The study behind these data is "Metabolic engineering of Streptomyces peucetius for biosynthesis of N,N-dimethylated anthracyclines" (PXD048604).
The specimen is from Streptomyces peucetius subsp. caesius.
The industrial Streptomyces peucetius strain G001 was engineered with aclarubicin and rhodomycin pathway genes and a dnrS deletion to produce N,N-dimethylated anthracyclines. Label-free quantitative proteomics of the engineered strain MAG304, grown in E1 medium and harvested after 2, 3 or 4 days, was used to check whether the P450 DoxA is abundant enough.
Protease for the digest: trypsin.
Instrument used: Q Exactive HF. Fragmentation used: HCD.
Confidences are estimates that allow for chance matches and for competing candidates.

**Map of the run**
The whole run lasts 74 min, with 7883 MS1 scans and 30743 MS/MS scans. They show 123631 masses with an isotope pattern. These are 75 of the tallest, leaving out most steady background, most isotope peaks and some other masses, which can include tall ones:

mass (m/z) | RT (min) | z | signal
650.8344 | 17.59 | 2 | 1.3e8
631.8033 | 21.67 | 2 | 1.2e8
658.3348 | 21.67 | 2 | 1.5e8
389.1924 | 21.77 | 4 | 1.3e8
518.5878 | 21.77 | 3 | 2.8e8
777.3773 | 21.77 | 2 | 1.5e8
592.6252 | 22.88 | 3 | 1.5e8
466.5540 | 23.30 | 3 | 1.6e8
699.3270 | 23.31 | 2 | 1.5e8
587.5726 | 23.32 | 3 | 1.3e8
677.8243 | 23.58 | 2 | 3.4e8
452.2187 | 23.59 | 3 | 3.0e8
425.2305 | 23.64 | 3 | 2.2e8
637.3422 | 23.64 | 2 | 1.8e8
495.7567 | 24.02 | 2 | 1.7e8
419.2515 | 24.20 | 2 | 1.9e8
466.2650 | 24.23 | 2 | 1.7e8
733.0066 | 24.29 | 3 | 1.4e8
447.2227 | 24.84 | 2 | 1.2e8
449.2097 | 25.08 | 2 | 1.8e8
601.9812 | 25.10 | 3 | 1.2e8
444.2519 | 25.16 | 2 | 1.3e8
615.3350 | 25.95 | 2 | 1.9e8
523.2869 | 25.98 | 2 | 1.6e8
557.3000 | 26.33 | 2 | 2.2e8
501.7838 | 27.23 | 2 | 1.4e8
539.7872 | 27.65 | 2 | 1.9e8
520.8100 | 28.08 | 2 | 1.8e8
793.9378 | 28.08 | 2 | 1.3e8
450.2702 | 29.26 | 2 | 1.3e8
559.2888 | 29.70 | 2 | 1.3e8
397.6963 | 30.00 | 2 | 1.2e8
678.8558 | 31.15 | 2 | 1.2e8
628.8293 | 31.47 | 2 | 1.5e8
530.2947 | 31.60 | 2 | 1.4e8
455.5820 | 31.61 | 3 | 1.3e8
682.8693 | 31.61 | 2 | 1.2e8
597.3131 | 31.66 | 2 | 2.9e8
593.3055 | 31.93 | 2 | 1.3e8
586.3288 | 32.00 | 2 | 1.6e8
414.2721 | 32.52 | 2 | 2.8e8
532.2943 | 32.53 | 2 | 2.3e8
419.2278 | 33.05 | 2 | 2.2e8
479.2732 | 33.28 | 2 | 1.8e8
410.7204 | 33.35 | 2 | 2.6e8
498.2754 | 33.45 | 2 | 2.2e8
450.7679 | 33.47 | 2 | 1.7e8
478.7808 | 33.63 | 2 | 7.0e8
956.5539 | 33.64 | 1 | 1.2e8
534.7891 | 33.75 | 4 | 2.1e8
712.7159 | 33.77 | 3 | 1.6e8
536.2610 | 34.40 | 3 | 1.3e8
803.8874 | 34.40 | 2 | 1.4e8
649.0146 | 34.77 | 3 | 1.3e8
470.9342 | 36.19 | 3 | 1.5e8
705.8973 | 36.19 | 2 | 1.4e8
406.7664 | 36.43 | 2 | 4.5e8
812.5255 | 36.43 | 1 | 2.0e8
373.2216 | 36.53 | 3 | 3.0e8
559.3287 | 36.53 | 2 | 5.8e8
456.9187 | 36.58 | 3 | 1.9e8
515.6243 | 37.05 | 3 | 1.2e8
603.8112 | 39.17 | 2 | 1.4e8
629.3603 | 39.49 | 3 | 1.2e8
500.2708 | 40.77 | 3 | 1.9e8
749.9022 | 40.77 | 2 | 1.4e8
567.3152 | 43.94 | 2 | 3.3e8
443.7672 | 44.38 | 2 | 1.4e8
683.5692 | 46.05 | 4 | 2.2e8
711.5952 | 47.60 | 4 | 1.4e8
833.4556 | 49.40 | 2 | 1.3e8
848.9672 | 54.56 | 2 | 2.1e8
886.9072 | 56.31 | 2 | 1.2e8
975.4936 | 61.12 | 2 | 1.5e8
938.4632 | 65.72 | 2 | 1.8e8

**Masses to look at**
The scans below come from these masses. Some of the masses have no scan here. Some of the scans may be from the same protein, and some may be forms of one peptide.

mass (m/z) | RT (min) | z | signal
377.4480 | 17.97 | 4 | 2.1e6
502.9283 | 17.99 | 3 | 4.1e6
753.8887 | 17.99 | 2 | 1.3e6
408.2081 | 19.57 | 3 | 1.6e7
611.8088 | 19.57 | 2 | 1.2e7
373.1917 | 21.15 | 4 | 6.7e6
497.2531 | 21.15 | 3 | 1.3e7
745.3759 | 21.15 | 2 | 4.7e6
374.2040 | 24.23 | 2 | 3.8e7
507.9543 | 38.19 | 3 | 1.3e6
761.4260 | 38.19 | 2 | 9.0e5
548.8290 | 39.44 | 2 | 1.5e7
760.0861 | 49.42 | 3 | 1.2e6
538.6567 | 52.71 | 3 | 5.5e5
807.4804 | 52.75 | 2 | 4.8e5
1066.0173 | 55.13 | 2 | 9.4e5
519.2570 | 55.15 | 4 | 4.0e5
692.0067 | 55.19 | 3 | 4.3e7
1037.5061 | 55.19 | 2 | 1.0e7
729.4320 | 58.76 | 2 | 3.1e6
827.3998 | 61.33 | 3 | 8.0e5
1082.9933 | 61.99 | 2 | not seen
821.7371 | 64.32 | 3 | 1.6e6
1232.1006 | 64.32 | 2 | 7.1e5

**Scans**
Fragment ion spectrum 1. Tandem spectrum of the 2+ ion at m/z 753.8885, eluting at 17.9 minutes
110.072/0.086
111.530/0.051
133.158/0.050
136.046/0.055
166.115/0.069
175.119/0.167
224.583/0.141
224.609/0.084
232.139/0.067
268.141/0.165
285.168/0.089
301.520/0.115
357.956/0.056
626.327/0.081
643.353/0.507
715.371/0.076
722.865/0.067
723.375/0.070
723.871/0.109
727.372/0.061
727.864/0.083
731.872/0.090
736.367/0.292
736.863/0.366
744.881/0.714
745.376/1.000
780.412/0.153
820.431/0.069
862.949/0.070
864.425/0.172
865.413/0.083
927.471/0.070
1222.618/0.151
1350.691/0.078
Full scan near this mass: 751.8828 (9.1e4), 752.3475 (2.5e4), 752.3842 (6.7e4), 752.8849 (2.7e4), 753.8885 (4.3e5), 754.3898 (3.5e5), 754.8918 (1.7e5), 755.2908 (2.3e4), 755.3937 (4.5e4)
Assignments:
745.376	precursor-NH3++
744.881	precursor-H2O++
643.353	y7
864.425	b7
175.119	y1
268.141	b2-NH3
780.412	y8
1222.618	y12
285.168	b2
110.072	Imm-H
626.327	y7-NH3
927.471	y9
232.139	y2
727.372	b6
Sequence: QRGTHFHPGTGVGR - high
From: Large ribosomal subunit protein bL27 (rpmA, A0ABY6I7Z9)

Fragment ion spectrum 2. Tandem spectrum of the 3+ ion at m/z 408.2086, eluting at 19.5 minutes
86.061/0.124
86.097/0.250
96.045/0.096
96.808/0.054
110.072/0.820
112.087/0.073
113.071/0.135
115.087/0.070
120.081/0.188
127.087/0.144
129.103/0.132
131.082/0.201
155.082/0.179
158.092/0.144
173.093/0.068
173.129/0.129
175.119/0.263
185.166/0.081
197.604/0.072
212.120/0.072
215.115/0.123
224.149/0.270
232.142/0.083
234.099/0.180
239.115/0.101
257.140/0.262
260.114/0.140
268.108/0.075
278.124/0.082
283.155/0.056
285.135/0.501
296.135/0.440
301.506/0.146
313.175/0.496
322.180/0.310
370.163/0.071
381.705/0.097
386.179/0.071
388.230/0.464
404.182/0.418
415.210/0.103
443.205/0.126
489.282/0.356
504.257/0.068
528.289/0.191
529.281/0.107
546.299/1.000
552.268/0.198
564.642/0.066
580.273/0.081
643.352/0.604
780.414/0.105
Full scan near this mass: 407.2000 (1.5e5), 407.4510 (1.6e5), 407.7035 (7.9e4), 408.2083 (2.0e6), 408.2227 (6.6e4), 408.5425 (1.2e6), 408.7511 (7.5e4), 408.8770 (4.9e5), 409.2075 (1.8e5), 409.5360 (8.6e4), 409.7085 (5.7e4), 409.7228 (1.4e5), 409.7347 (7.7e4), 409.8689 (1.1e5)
Relative to scan 1, this peptide measures about 284.16 Da lighter. The peaks in common include scan 1's y1, y2, y7 and y8. Moved by the same mass: that scan's b6 to 443.205 (b4 here), b7 to 580.273 (b5 here).
Assignments:
546.299	y6
110.072	Imm-H
643.352	y7
285.135	internal-HF
313.175	y7-H2O++
388.230	y4
296.135	b3
489.282	y5
322.180	y7++
175.119	y1
257.140	internal-HF-CO
131.082	a2
552.268	a5
528.289	y6-H2O
120.081	Imm-F
155.082	internal-PG
158.092	y1-NH3
127.087	internal-PG-CO
443.205	b4
215.115	y2-NH3
529.281	y6-NH3
780.414	y8
415.210	a4
239.115	internal-TH
381.705	y8-H2O++
232.142	y2
278.124	b3-H2O
580.273	b5
112.087	Imm-R-NH3
Sequence: GTHFHPGTGVGR - very high
From: Large ribosomal subunit protein bL27 (rpmA, A0ABY6I7Z9)

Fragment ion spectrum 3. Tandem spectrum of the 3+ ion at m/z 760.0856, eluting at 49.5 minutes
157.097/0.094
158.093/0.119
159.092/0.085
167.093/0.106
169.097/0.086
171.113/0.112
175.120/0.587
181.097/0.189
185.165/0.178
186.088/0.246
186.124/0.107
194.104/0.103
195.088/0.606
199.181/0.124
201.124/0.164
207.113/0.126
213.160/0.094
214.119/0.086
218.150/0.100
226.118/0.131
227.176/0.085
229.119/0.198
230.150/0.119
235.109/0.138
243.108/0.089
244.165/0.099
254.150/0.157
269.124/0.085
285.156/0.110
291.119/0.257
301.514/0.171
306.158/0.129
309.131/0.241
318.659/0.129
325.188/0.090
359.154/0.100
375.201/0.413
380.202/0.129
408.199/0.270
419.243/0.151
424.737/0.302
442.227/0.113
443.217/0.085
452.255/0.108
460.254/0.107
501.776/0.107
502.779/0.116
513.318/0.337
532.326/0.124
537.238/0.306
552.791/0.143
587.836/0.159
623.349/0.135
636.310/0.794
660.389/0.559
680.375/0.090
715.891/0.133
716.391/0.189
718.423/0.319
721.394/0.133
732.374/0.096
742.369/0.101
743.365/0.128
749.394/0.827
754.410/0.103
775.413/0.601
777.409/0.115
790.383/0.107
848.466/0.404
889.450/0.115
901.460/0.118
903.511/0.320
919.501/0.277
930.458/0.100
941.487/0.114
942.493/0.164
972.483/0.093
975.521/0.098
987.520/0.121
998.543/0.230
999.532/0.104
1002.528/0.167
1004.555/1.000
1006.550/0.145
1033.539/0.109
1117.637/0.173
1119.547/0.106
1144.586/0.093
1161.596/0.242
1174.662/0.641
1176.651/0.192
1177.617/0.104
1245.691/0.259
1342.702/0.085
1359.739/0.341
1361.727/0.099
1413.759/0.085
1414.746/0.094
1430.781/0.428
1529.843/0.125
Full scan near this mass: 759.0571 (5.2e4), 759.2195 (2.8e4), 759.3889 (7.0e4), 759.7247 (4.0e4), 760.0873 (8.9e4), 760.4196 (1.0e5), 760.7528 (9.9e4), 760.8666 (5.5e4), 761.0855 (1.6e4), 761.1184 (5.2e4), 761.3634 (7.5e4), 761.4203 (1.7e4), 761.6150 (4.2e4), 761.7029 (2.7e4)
Assignments:
1004.555	y8
749.394	b7
636.310	b6
1174.662	y10
195.088	b2
775.413	y6
175.120	y1
660.389	y5
1430.781	y13
375.201	b7++
848.466	b8
1359.739	y12
903.511	y7
537.238	b5
424.737	b8++
919.501	b9
408.199	b4
1245.691	y11
291.119	b3-H2O
186.088	internal-AN
1161.596	b12
309.131	b3
229.119	internal-VE
716.391	y13++ iso1
185.165	internal-VL-CO
1117.637	y9
201.124	internal-VE-CO
587.836	y10++
419.243	y3
552.791	b11++
623.349	y11++
715.891	y13++
721.394	a7
380.202	a4
318.659	b6++
306.158	y2
1529.843	y14
532.326	y4
199.181	internal-LL-CO
987.520	y8-NH3
230.150	internal-TK
158.093	y1-NH3
502.779	y8++
442.227	internal-NVEV
171.113	internal-VA
285.156	internal-VAN
1033.539	b10
452.255	y7++
460.254	b9++
186.124	internal-NV-CO
167.093	a2
754.410	precursor-NH3+++
732.374	b7-NH3
213.160	internal-VL
1144.586	b12-NH3
680.375	y12++
243.108	internal-NAG
214.119	internal-NV
227.176	internal-LL
269.124	b5++
1342.702	y12-NH3
1413.759	y13-NH3
Sequence: HGNVEVLVANAGITKDQLLMR - very high
From: 3-oxoacyl-[acyl-carrier-protein] reductase (fabG, A0ABY6I601)

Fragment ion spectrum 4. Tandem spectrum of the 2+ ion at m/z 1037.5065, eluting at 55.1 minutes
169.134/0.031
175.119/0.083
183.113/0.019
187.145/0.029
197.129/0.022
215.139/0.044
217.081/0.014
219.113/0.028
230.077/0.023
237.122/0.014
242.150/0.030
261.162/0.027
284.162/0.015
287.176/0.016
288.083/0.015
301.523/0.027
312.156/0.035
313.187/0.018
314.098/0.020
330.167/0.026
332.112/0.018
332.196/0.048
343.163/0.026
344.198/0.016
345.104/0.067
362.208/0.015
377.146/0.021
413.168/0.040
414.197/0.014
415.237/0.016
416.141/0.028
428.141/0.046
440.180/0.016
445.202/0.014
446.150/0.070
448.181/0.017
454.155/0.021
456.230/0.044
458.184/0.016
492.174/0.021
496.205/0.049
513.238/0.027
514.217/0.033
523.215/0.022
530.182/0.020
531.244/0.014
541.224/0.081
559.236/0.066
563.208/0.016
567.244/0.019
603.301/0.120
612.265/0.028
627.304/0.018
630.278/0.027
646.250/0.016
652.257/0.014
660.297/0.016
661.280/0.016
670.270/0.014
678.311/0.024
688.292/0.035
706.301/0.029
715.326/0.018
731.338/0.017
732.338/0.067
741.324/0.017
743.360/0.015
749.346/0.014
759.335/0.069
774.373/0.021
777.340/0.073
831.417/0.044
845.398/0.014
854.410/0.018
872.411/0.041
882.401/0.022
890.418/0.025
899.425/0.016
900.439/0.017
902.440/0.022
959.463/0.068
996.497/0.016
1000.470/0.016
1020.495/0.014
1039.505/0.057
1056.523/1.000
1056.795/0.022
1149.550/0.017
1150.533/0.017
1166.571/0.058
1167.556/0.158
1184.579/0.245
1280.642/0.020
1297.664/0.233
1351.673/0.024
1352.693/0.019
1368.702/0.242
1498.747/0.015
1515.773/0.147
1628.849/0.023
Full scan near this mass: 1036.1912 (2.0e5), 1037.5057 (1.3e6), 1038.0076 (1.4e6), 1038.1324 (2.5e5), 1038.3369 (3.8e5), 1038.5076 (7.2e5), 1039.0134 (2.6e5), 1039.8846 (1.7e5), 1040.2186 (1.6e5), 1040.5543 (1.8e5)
Assignments:
1056.523	y10
1184.579	y11
1368.702	y13
1297.664	y12
1167.556	y11-NH3
1515.773	y14
603.301	y5
175.119	y1
541.224	b6-H2O
777.340	b8
446.150	b5
759.335	b8-H2O
959.463	y9
345.104	b4
732.338	y6
559.236	b6
1166.571	y11-H2O
1039.505	y10-NH3
332.196	internal-LFA
428.141	b5-H2O
831.417	y7
456.230	y4
215.139	internal-TL
872.411	b9-H2O
312.156	internal-DTL-H2O
688.292	b7-H2O
242.150	internal-LQ
187.145	internal-TL-CO
706.301	b7
219.113	internal-FA
261.162	internal-LF
330.167	internal-DTL
890.418	b9
1351.673	y13-NH3
678.311	a7
230.077	b3
1628.849	y15
197.129	internal-TL-H2O
902.440	y8
1280.642	y12-NH3
313.187	internal-ALQ
715.326	y6-NH3
344.198	internal-TLF-H2O
1000.470	b10-H2O
362.208	internal-TLF
1498.747	y14-NH3
288.083	internal-GDD
749.346	a8
217.081	internal-DT
Sequence: GGDDTLFALQPGAVEFGSHR - very high
From: Large ribosomal subunit protein bL27 (rpmA, A0ABY6I7Z9)

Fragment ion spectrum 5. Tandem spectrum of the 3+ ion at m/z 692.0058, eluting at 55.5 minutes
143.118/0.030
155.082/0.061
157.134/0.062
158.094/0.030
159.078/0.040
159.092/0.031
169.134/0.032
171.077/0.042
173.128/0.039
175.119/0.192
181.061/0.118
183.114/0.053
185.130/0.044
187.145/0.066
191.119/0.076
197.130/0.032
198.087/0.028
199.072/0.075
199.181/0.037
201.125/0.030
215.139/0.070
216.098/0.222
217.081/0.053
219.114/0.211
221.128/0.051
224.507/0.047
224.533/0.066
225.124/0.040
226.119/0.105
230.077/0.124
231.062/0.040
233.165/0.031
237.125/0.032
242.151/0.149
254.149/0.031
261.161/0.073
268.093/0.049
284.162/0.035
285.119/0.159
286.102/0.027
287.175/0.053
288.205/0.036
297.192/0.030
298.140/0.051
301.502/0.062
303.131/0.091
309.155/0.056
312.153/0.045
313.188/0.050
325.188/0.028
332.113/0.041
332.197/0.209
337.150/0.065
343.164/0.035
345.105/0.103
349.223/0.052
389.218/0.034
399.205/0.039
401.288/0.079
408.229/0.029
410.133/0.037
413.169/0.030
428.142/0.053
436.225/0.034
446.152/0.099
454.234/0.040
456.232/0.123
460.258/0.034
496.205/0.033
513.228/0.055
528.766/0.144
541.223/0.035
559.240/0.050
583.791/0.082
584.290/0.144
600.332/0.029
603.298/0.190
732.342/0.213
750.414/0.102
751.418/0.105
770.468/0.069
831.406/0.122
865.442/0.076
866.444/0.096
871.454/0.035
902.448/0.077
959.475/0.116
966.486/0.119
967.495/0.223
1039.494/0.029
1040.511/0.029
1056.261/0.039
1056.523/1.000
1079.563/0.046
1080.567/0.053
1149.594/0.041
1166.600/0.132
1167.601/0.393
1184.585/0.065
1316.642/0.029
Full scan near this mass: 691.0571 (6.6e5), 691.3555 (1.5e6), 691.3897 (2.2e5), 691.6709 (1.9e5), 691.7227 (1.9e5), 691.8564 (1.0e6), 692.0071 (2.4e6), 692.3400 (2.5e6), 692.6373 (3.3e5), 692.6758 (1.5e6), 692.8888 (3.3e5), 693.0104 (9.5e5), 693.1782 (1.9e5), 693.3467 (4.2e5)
The same neutral mass as scan 4, at another charge and at about the same time. Recurring here: that scan's y4, y5, y6, y7, y8, y9, y10 and y11.
Assignments:
1056.523	y10
732.342	y6
332.197	internal-LFA
175.119	y1
603.298	y5
528.766	y10++
584.290	y11-NH3++
230.077	b3
456.232	y4
831.406	y7
959.475	y9
226.119	internal-PGA
345.105	b4
446.152	b5
583.791	y11-H2O++
902.448	y8
865.442	y16++
1184.585	y11
428.142	b5-H2O
559.240	b6
313.188	internal-ALQ
399.205	y3
541.223	b6-H2O
460.258	internal-FALQ
158.094	y1-NH3
1039.494	y10-NH3
325.188	internal-PGAV
Sequence: GGDDTLFALQPGAVEFGSHR - very high
From: Large ribosomal subunit protein bL27 (rpmA, A0ABY6I7Z9)

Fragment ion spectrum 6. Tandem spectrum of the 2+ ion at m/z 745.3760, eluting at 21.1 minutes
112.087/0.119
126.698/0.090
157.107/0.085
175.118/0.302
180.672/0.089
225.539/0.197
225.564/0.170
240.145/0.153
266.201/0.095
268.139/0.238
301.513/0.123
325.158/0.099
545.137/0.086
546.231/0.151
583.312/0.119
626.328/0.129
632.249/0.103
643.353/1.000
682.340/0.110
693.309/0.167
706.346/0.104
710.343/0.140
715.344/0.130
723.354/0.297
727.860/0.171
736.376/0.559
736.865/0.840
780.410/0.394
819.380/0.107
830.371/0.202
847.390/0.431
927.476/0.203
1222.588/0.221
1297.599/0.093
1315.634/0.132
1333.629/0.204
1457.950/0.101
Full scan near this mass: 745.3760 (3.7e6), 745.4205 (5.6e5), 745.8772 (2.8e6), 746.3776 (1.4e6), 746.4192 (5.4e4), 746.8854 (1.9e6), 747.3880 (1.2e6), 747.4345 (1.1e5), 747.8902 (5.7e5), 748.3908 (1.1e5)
Compared with scan 1, this peptide measures about 17.03 Da lighter. Shared peaks include scan 1's y1, y7, y8 and y9. Shifted by that mass: scan 1's b2 to 268.139, b6 to 710.343, b7 to 847.390.
Assignments:
643.353	y7
736.865	precursor-NH3++
736.376	precursor-H2O++
847.390	b7
780.410	y8
175.118	y1
268.139	b2
1222.588	y12
927.476	y9
830.371	b7-NH3
693.309	b6-NH3
240.145	a2
710.343	b6
1315.634	b13
626.328	y7-NH3
112.087	Imm-R-NH3
682.340	a6
325.158	b3
1297.599	b13-H2O
157.107	y1-H2O
Sequence: [Gln->pyro-Glu]-QRGTHFHPGTGVGR - high
From: Large ribosomal subunit protein bL27 (rpmA, A0ABY6I7Z9)

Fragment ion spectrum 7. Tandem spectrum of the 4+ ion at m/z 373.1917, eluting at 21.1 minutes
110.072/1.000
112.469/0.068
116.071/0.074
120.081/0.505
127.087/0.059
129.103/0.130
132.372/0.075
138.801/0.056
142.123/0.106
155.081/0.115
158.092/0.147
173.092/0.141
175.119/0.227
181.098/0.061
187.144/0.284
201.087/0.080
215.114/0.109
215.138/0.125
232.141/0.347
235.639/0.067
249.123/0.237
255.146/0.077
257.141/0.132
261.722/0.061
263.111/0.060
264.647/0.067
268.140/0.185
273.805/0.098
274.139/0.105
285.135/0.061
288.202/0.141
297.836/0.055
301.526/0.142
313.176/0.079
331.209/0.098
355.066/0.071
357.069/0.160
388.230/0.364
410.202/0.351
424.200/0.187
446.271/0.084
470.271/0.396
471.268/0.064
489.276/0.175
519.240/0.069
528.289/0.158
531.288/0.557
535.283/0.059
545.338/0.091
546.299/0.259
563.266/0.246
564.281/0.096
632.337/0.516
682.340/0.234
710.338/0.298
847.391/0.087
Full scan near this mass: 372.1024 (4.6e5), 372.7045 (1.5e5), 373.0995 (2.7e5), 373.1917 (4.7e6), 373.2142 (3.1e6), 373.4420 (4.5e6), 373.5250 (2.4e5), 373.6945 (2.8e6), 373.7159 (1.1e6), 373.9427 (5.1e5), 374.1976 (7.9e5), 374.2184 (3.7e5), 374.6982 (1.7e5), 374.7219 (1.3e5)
Same neutral mass as scan 6, in a different charge state and at about the same time. Shared peaks include that scan's b2, b6, b7 and y1.
Assignments:
110.072	Imm-H
120.081	Imm-F
388.230	y4
232.141	y2
710.338	b6
546.299	y6
563.266	b5
682.340	a6
175.119	y1
424.200	b7++
268.140	b2
489.276	y5
528.289	y6-H2O
158.092	y1-NH3
257.141	internal-HF-CO
155.081	internal-PG
215.114	y2-NH3
331.209	y3
847.391	b7
313.176	y7-H2O++
264.647	y6-H2O++
471.268	y5-H2O
285.135	internal-HF
127.087	internal-PG-CO
Sequence: [Gln->pyro-Glu]-QRGTHFHPGTGVGR - very high
From: Large ribosomal subunit protein bL27 (rpmA, A0ABY6I7Z9)

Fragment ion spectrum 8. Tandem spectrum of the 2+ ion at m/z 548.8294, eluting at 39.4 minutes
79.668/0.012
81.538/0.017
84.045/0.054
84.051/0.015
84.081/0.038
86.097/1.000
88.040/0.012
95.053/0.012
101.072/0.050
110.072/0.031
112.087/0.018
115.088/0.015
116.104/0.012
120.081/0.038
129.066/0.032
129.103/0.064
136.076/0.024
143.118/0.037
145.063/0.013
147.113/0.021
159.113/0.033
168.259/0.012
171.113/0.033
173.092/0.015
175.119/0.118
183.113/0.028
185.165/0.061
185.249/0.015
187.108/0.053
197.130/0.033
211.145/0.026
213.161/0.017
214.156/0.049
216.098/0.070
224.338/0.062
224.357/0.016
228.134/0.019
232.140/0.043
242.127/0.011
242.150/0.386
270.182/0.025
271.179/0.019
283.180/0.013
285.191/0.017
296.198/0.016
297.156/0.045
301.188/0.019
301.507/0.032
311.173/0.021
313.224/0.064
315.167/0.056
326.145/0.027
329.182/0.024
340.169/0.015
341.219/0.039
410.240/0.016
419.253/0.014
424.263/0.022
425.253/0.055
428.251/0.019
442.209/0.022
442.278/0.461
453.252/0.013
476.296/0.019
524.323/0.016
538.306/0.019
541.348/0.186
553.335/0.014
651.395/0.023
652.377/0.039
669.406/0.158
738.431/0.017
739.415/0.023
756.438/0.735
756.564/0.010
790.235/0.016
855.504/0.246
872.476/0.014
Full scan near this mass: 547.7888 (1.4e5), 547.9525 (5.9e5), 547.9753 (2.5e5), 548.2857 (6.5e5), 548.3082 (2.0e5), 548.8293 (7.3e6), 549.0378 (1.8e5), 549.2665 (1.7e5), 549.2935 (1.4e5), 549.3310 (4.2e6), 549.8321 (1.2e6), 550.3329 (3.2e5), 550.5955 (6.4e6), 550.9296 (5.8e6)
Assignments:
86.097	Imm-L/I
756.438	y7
442.278	y4
242.150	b3
855.504	y8
541.348	y5
669.406	y6
175.119	y1
216.098	internal-SQ
313.224	a4
185.165	internal-IV-CO
315.167	internal-VSQ
425.253	y4-NH3
84.045	Imm-Q-NH3
187.108	internal-VS
101.072	a2
214.156	a3
297.156	internal-VSQ-H2O
232.140	y2
341.219	b4
652.377	y6-NH3
143.118	internal-GI-CO
197.130	internal-VP
159.113	internal-VS-CO
171.113	internal-GI
129.066	b2
211.145	internal-PL
270.182	internal-GIV
739.415	y7-NH3
428.251	b5
228.134	internal-QV
271.179	y5++
112.087	Imm-R-NH3
738.431	y7-H2O
213.161	internal-IV
524.323	y5-NH3
410.240	b5-H2O
419.253	y8-H2O++
Sequence: AGIVSQVPLGR - very high
From: 3-oxoacyl-[acyl-carrier-protein] reductase (fabG, A0ABY6I601)

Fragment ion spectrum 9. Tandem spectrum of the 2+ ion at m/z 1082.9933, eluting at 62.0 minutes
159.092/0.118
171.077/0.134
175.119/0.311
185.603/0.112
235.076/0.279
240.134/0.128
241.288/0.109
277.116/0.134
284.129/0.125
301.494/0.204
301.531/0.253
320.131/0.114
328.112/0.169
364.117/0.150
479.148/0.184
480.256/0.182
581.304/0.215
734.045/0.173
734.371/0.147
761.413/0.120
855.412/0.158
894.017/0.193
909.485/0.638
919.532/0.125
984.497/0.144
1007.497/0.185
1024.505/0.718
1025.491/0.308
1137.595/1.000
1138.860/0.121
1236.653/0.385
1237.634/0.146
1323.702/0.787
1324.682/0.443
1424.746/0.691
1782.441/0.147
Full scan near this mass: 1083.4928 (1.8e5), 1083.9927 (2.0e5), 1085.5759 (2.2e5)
Assignments:
1137.595	y10
1323.702	y12
1024.505	y9
1424.746	y13
909.485	y8
1236.653	y11
175.119	y1
235.076	b2
581.304	y5
1007.497	y9-NH3
479.148	b4
480.256	y4
364.117	b3
171.077	b2-CH4SO
Sequence: M[Oxidation]SEDDFTSVLDTNLTGTFR - very high
From: 3-oxoacyl-[acyl-carrier-protein] reductase (fabG, A0ABY6I601)

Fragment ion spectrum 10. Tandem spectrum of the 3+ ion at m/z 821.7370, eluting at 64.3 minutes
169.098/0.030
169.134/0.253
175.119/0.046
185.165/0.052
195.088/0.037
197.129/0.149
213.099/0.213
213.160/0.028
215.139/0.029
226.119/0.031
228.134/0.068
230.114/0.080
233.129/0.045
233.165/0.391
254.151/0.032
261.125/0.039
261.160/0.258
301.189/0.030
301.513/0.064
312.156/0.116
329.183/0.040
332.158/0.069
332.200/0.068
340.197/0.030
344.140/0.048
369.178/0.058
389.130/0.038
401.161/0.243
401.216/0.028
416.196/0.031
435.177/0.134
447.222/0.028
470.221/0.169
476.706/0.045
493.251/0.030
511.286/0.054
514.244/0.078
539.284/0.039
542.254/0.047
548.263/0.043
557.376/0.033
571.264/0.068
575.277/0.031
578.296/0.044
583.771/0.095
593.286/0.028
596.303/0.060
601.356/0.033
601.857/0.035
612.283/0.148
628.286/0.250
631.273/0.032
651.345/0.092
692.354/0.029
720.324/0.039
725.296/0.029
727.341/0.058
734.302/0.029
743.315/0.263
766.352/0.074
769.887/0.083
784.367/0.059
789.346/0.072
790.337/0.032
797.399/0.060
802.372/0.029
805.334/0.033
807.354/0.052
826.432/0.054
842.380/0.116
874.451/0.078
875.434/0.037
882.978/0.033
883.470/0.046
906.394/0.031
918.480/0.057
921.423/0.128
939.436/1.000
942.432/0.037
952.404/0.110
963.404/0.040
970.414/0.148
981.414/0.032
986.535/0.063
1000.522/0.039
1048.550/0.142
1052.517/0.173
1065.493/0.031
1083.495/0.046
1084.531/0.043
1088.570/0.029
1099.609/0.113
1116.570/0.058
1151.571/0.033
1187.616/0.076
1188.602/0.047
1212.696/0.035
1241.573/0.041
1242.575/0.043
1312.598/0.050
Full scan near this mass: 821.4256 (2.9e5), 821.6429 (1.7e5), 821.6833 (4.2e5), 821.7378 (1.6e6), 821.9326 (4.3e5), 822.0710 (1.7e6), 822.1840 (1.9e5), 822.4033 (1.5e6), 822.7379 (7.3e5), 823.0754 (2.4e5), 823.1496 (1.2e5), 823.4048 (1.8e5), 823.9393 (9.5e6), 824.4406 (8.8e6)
Assignments:
939.436	y10
233.165	a2
743.315	y8
261.160	b2
169.134	internal-PV-CO
628.286	y7
401.161	y4
213.099	y2
1052.517	y11
470.221	y10++
197.129	internal-PV
970.414	b9
921.423	y10-H2O
312.156	internal-PVD
842.380	y9
952.404	b9-H2O
230.114	internal-TGA
514.244	y5
789.346	b8-H2O
228.134	internal-GAV
571.264	y6
332.200	b3
369.178	internal-PVDG
807.354	b8
185.165	internal-VI-CO
1312.598	b13
344.140	y3
1083.495	b10
1242.575	b12 iso1
1241.573	b12
329.183	internal-TGAV
539.284	internal-PVDGGL
720.324	b7
389.130	internal-ASDD
195.088	y2-H2O
1151.571	y12
631.273	b6-H2O
1065.493	b10-H2O
725.296	y8-H2O
215.139	internal-IT
401.216	b4-H2O
213.160	internal-VI
Sequence: FLASDDASYITGAVIPVDGGLGMGH - very high
From: 3-oxoacyl-[acyl-carrier-protein] reductase (fabG, A0ABY6I601)

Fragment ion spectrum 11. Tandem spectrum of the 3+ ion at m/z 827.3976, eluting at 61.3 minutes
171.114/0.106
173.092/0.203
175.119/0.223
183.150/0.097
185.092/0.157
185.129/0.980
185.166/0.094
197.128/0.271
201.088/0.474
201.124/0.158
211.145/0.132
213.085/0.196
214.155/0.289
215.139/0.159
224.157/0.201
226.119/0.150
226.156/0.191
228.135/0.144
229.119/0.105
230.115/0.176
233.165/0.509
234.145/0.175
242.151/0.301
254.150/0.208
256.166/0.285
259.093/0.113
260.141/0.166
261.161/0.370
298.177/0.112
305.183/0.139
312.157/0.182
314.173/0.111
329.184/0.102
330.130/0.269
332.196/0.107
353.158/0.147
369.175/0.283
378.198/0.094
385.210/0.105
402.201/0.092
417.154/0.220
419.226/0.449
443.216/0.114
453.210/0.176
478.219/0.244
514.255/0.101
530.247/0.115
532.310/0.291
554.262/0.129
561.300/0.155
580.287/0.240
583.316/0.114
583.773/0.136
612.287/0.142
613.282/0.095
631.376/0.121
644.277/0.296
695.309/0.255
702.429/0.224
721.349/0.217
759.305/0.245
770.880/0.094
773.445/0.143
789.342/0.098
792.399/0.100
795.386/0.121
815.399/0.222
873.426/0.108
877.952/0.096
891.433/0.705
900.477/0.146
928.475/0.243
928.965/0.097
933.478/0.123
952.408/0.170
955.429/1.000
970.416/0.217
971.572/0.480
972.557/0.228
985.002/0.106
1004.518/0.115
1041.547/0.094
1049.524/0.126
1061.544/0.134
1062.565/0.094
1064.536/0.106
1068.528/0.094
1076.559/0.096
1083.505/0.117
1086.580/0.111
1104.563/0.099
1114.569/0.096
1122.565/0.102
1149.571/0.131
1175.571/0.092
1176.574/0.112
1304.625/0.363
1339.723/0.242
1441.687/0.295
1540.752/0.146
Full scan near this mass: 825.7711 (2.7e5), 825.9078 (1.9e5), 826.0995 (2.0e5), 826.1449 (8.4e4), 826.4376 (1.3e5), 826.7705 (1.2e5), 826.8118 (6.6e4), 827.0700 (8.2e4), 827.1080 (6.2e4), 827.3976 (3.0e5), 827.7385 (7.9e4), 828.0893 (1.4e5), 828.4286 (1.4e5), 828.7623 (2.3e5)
Assignments:
955.429	y10
891.433	y10-CH4SO
233.165	a2
419.226	b4
261.161	b2
644.277	y7
369.175	internal-PVDG
695.309	y8-CH4SO
759.305	y8
478.219	y10++
580.287	y7-CH4SO
417.154	y4
970.416	b9
312.157	internal-PVD
230.115	internal-TGA
952.408	b9-H2O
353.158	y4-CH4SO
228.135	internal-GAV
1149.571	y12-H2O
1083.505	b10
1004.518	y11-CH4SO
530.247	y5
332.196	b3
329.184	internal-TGAV
789.342	b8-H2O
1068.528	y11
Sequence: FLASDDASYITGAVIPVDGGLGM[Oxidation]GH with an M+1 precursor - high
From: 3-oxoacyl-[acyl-carrier-protein] reductase (fabG, A0ABY6I601)

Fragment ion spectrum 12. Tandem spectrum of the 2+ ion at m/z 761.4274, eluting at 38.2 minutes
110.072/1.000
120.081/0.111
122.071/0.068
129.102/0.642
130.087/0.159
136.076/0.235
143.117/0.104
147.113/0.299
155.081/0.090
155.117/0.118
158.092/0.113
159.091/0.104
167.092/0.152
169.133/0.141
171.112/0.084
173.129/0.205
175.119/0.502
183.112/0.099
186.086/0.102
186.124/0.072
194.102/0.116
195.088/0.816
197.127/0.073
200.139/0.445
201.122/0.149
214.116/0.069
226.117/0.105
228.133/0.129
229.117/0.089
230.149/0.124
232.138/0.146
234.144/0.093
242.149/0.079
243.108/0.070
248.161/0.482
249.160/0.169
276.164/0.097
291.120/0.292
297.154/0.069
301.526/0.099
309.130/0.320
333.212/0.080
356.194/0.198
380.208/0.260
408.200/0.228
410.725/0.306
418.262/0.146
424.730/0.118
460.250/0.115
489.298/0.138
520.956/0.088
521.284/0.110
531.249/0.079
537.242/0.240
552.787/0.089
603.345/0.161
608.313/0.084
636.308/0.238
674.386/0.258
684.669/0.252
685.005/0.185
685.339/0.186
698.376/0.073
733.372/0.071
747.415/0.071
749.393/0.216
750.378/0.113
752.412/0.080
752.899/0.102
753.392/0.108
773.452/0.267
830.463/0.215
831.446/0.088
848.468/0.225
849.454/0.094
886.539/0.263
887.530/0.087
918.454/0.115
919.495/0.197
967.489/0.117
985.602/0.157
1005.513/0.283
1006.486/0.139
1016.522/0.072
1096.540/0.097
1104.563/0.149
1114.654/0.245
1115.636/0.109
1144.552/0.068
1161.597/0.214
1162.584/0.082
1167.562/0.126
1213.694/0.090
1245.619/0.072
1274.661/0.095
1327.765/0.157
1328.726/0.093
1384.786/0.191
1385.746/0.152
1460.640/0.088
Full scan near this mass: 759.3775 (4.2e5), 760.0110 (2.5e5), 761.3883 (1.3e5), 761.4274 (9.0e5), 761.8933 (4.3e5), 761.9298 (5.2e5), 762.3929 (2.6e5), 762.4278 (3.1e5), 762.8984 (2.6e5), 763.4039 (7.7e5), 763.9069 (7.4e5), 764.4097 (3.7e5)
Against scan 3, the neutral mass is about 756.39 Da lighter. The peaks in common include that scan's b6, b7, b8, b8++, b9, b9++, b11++ and b12. Shifted by that mass: scan 3's y7 to 147.113 (y1 here), y8 to 248.161 (y2 here), y10 to 418.262 (y4 here), y11 to 489.298 (y5 here), y12 to 603.345 (y6 here).
Assignments:
110.072	Imm-H
195.088	b2
129.102	y1-H2O
248.161	y2
309.130	b3
147.113	y1
291.120	b3-H2O
773.452	y8
886.539	y9
674.386	y7
1114.654	y11
537.242	b5
636.308	b6
408.200	b4
848.468	b8
749.393	b7
830.463	b8-H2O
1161.597	b12
356.194	internal-VANA
919.495	b9
1384.786	y14
603.345	y6
130.087	y1-NH3
985.602	y10
1327.765	y13
167.092	a2
1104.563	b11
201.122	internal-VE-CO
418.262	y4
489.298	y5
230.149	y2-H2O
424.730	b8++
460.250	b9++
158.092	internal-AN-CO
143.117	internal-VA-CO
186.086	internal-AN
752.899	precursor-NH3++
1274.661	b13
1213.694	y12
552.787	b11++
229.117	internal-VE
831.446	b8-NH3
171.112	internal-VA
608.313	a6
752.412	precursor-H2O++
242.149	internal-AGI
1016.522	b10-NH3
243.108	internal-NAG
1144.552	b12-NH3
Sequence: HGNVEVLVANAGITK - very high
From: 3-oxoacyl-[acyl-carrier-protein] reductase (fabG, A0ABY6I601)

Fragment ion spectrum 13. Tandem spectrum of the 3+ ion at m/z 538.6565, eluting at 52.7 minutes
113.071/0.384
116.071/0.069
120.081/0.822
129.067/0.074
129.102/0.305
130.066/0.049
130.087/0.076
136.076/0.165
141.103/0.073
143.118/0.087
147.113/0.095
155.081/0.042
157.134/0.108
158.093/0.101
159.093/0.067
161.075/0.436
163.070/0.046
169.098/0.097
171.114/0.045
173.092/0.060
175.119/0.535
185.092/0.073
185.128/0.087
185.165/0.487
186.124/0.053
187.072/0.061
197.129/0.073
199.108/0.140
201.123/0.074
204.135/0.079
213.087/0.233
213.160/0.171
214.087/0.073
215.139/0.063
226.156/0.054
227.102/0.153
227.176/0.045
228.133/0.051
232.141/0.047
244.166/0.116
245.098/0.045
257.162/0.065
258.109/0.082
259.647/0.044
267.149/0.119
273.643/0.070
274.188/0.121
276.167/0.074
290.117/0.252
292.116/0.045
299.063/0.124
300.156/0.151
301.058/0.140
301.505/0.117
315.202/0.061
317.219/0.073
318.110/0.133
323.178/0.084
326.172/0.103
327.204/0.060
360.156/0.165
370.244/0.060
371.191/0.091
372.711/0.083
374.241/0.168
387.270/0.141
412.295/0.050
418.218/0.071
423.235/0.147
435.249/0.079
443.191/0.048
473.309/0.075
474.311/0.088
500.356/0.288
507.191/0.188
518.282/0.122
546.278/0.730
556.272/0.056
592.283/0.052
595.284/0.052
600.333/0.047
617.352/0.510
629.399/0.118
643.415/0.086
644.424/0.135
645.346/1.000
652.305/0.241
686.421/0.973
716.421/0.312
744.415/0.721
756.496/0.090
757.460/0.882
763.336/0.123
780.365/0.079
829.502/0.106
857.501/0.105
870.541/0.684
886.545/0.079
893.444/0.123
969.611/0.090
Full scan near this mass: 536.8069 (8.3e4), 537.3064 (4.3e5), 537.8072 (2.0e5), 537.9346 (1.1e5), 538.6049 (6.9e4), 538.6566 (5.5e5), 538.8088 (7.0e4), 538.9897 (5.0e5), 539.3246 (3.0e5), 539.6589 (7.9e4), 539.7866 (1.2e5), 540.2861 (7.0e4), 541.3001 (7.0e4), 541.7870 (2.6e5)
Assignments:
645.346	b6
686.421	y6
757.460	y7
120.081	Imm-F
546.278	b5
744.415	b7
870.541	y8
175.119	y1
617.352	a6
716.421	a7
500.356	y4
300.156	internal-GEI
387.270	y3
518.282	a5
274.188	y2
629.399	y5
157.134	internal-LA-CO
829.502	a8
857.501	b8
158.093	y1-NH3
371.191	internal-LAGE
969.611	y9
185.128	internal-LA
323.178	b6++
372.711	b7++
258.109	internal-AGE
129.067	internal-AG
418.218	b4
273.643	b5++
257.162	y2-NH3
315.202	y5++
187.072	internal-GE
327.204	internal-QVV
370.244	y3-NH3
228.133	internal-QV
227.176	internal-IL
Sequence: RFGGQVVLAGEILVR - very high
From: Large ribosomal subunit protein bL27 (rpmA, A0ABY6I7Z9)
Probable second peptide in the scan: VIPDFM[Oxidation]LQGGDFTR/3 at m/z 537.93, with b2 213.160, y2 276.167, y3 423.235, y5 595.284, y6 652.305, y7 780.365, y8 893.444

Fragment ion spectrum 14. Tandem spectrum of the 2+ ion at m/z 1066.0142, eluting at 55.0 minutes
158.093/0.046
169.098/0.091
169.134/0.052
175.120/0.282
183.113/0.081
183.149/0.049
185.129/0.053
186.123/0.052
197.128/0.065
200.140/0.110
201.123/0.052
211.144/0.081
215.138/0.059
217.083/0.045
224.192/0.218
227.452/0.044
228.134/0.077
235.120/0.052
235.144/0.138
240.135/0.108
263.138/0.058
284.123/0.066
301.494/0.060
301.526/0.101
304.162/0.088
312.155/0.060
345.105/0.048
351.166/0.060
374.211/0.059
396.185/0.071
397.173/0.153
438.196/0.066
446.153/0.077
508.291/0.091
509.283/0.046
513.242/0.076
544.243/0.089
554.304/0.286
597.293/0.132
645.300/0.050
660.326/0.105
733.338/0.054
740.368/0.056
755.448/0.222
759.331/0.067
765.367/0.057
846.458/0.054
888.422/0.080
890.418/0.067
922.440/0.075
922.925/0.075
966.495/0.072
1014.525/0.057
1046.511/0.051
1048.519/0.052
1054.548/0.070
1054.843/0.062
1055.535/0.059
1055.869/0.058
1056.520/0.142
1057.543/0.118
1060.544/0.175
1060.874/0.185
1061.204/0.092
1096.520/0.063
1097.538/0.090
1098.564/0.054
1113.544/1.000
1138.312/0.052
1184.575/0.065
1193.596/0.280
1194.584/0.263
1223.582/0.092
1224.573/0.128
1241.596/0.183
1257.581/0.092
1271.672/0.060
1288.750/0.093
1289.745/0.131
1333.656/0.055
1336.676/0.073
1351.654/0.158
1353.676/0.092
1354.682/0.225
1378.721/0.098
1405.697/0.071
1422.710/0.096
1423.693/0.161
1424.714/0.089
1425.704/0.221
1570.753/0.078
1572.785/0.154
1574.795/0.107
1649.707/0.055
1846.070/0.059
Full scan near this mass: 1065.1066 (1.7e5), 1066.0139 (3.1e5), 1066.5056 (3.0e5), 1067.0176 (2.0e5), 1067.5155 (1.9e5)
Against scan 4, this peptide measures about 57.02 Da heavier. Recurring here: that scan's b4, b5, b9 and y1. Moved by the same mass: that scan's y5 to 660.326, y7 to 888.422, y10 to 1113.544, y11 to 1241.596, y12 to 1354.682.
Assignments:
1113.544	y10
175.120	y1
1354.682	y12
1425.704	y13
1241.596	y11
1572.785	y14
1224.573	y11-NH3
660.326	y5
1223.582	y11-H2O
1097.538	b11-H2O
888.422	y7
228.134	internal-GAV
446.153	b5
1336.676	y12-H2O
759.331	b8-H2O
890.418	b9
1096.520	y10-NH3
345.105	b4
158.093	y1-NH3
Sequence: GGDDTLFALQPGAVEFGSH[Carbamidomethyl]R - moderate
From: Large ribosomal subunit protein bL27 (rpmA, A0ABY6I7Z9), if the peptide is right

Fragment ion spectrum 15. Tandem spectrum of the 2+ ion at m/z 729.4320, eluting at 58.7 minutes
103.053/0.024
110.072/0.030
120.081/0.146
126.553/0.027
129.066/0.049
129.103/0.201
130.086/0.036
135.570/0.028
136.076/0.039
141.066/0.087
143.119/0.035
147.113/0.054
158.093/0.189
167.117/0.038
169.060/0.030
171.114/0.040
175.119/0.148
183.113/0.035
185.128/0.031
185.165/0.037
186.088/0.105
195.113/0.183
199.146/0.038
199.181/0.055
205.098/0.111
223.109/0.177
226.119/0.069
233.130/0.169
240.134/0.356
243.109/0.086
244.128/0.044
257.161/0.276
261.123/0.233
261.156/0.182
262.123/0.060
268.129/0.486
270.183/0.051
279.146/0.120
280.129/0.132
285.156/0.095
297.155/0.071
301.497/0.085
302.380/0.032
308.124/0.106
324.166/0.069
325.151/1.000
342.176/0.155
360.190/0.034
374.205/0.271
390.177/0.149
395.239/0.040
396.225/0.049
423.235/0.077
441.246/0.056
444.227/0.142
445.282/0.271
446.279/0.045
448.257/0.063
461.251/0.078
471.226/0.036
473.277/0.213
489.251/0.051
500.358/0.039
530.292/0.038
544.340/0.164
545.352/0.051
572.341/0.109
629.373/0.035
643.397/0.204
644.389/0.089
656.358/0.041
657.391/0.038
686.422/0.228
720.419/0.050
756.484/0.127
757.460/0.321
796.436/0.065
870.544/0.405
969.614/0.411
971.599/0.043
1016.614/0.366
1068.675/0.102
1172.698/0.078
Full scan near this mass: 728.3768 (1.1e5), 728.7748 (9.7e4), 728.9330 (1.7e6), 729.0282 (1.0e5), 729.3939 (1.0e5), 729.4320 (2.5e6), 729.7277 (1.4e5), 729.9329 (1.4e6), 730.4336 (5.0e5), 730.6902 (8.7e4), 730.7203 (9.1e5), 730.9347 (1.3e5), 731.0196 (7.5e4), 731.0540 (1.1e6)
Relative to scan 13, the neutral mass is about 156.10 Da lighter. Shared peaks include scan 13's y1, y4, y6, y7, y8 and y9. Moved by the same mass: that scan's b4 to 262.123 (b3 here), b5 to 390.177 (b4 here), b6 to 489.251 (b5 here).
Assignments:
969.614	y9
870.544	y8
757.460	y7
257.161	y2-NH3
686.422	y6
158.093	y1-NH3
342.176	internal-GGQV
390.177	b4
175.119	y1
120.081	Imm-F
205.098	b2
1068.675	y10
285.156	internal-GQV
243.109	internal-GGQ
461.251	a5
262.123	b3
489.251	b5
720.419	precursor-H2O++
500.358	y4
Sequence: FGGQVVLAGEILVR - very high
From: Large ribosomal subunit protein bL27 (rpmA, A0ABY6I7Z9)

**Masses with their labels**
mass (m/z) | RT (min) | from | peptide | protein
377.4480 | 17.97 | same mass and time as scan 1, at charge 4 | QRGTHFHPGTGVGR | rpmA
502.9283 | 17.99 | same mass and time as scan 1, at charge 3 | QRGTHFHPGTGVGR | rpmA
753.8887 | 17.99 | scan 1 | QRGTHFHPGTGVGR | rpmA
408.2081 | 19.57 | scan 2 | GTHFHPGTGVGR | rpmA
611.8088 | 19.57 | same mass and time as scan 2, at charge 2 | GTHFHPGTGVGR | rpmA
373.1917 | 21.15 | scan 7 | [Gln->pyro-Glu]-QRGTHFHPGTGVGR | rpmA
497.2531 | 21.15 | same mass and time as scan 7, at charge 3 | [Gln->pyro-Glu]-QRGTHFHPGTGVGR | rpmA
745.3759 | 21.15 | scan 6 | [Gln->pyro-Glu]-QRGTHFHPGTGVGR | rpmA
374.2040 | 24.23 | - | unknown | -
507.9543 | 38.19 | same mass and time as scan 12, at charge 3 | HGNVEVLVANAGITK | fabG
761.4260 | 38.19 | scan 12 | HGNVEVLVANAGITK | fabG
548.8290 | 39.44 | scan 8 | AGIVSQVPLGR | fabG
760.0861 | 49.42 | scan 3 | HGNVEVLVANAGITKDQLLMR | fabG
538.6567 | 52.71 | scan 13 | RFGGQVVLAGEILVR | rpmA
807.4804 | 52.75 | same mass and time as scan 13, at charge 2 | RFGGQVVLAGEILVR | rpmA
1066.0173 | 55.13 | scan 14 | GGDDTLFALQPGAVEFGSH[Carbamidomethyl]R (uncertain) | rpmA, if the peptide is right
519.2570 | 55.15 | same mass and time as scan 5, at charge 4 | GGDDTLFALQPGAVEFGSHR | rpmA
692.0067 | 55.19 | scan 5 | GGDDTLFALQPGAVEFGSHR | rpmA
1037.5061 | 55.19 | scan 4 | GGDDTLFALQPGAVEFGSHR | rpmA
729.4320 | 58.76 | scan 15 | FGGQVVLAGEILVR | rpmA
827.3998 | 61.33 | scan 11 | FLASDDASYITGAVIPVDGGLGM[Oxidation]GH with an M+1 precursor | fabG
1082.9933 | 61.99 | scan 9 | M[Oxidation]SEDDFTSVLDTNLTGTFR | fabG
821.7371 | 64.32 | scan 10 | FLASDDASYITGAVIPVDGGLGMGH | fabG
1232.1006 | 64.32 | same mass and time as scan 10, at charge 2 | FLASDDASYITGAVIPVDGGLGMGH | fabG

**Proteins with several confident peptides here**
- Scans 1, 2, 4, 5, 6, 7, 13 and 15: 5 peptides of Large ribosomal subunit protein bL27 (rpmA, A0ABY6I7Z9). These scans cover residues 25-73 of its 84 residues. Scan 14 may belong here too.
- Scans 3, 8, 9, 10, 11 and 12: 5 peptides of 3-oxoacyl-[acyl-carrier-protein] reductase (fabG, A0ABY6I601). These scans cover residues 71-110, 192-202 and 215-239 of its 239 residues.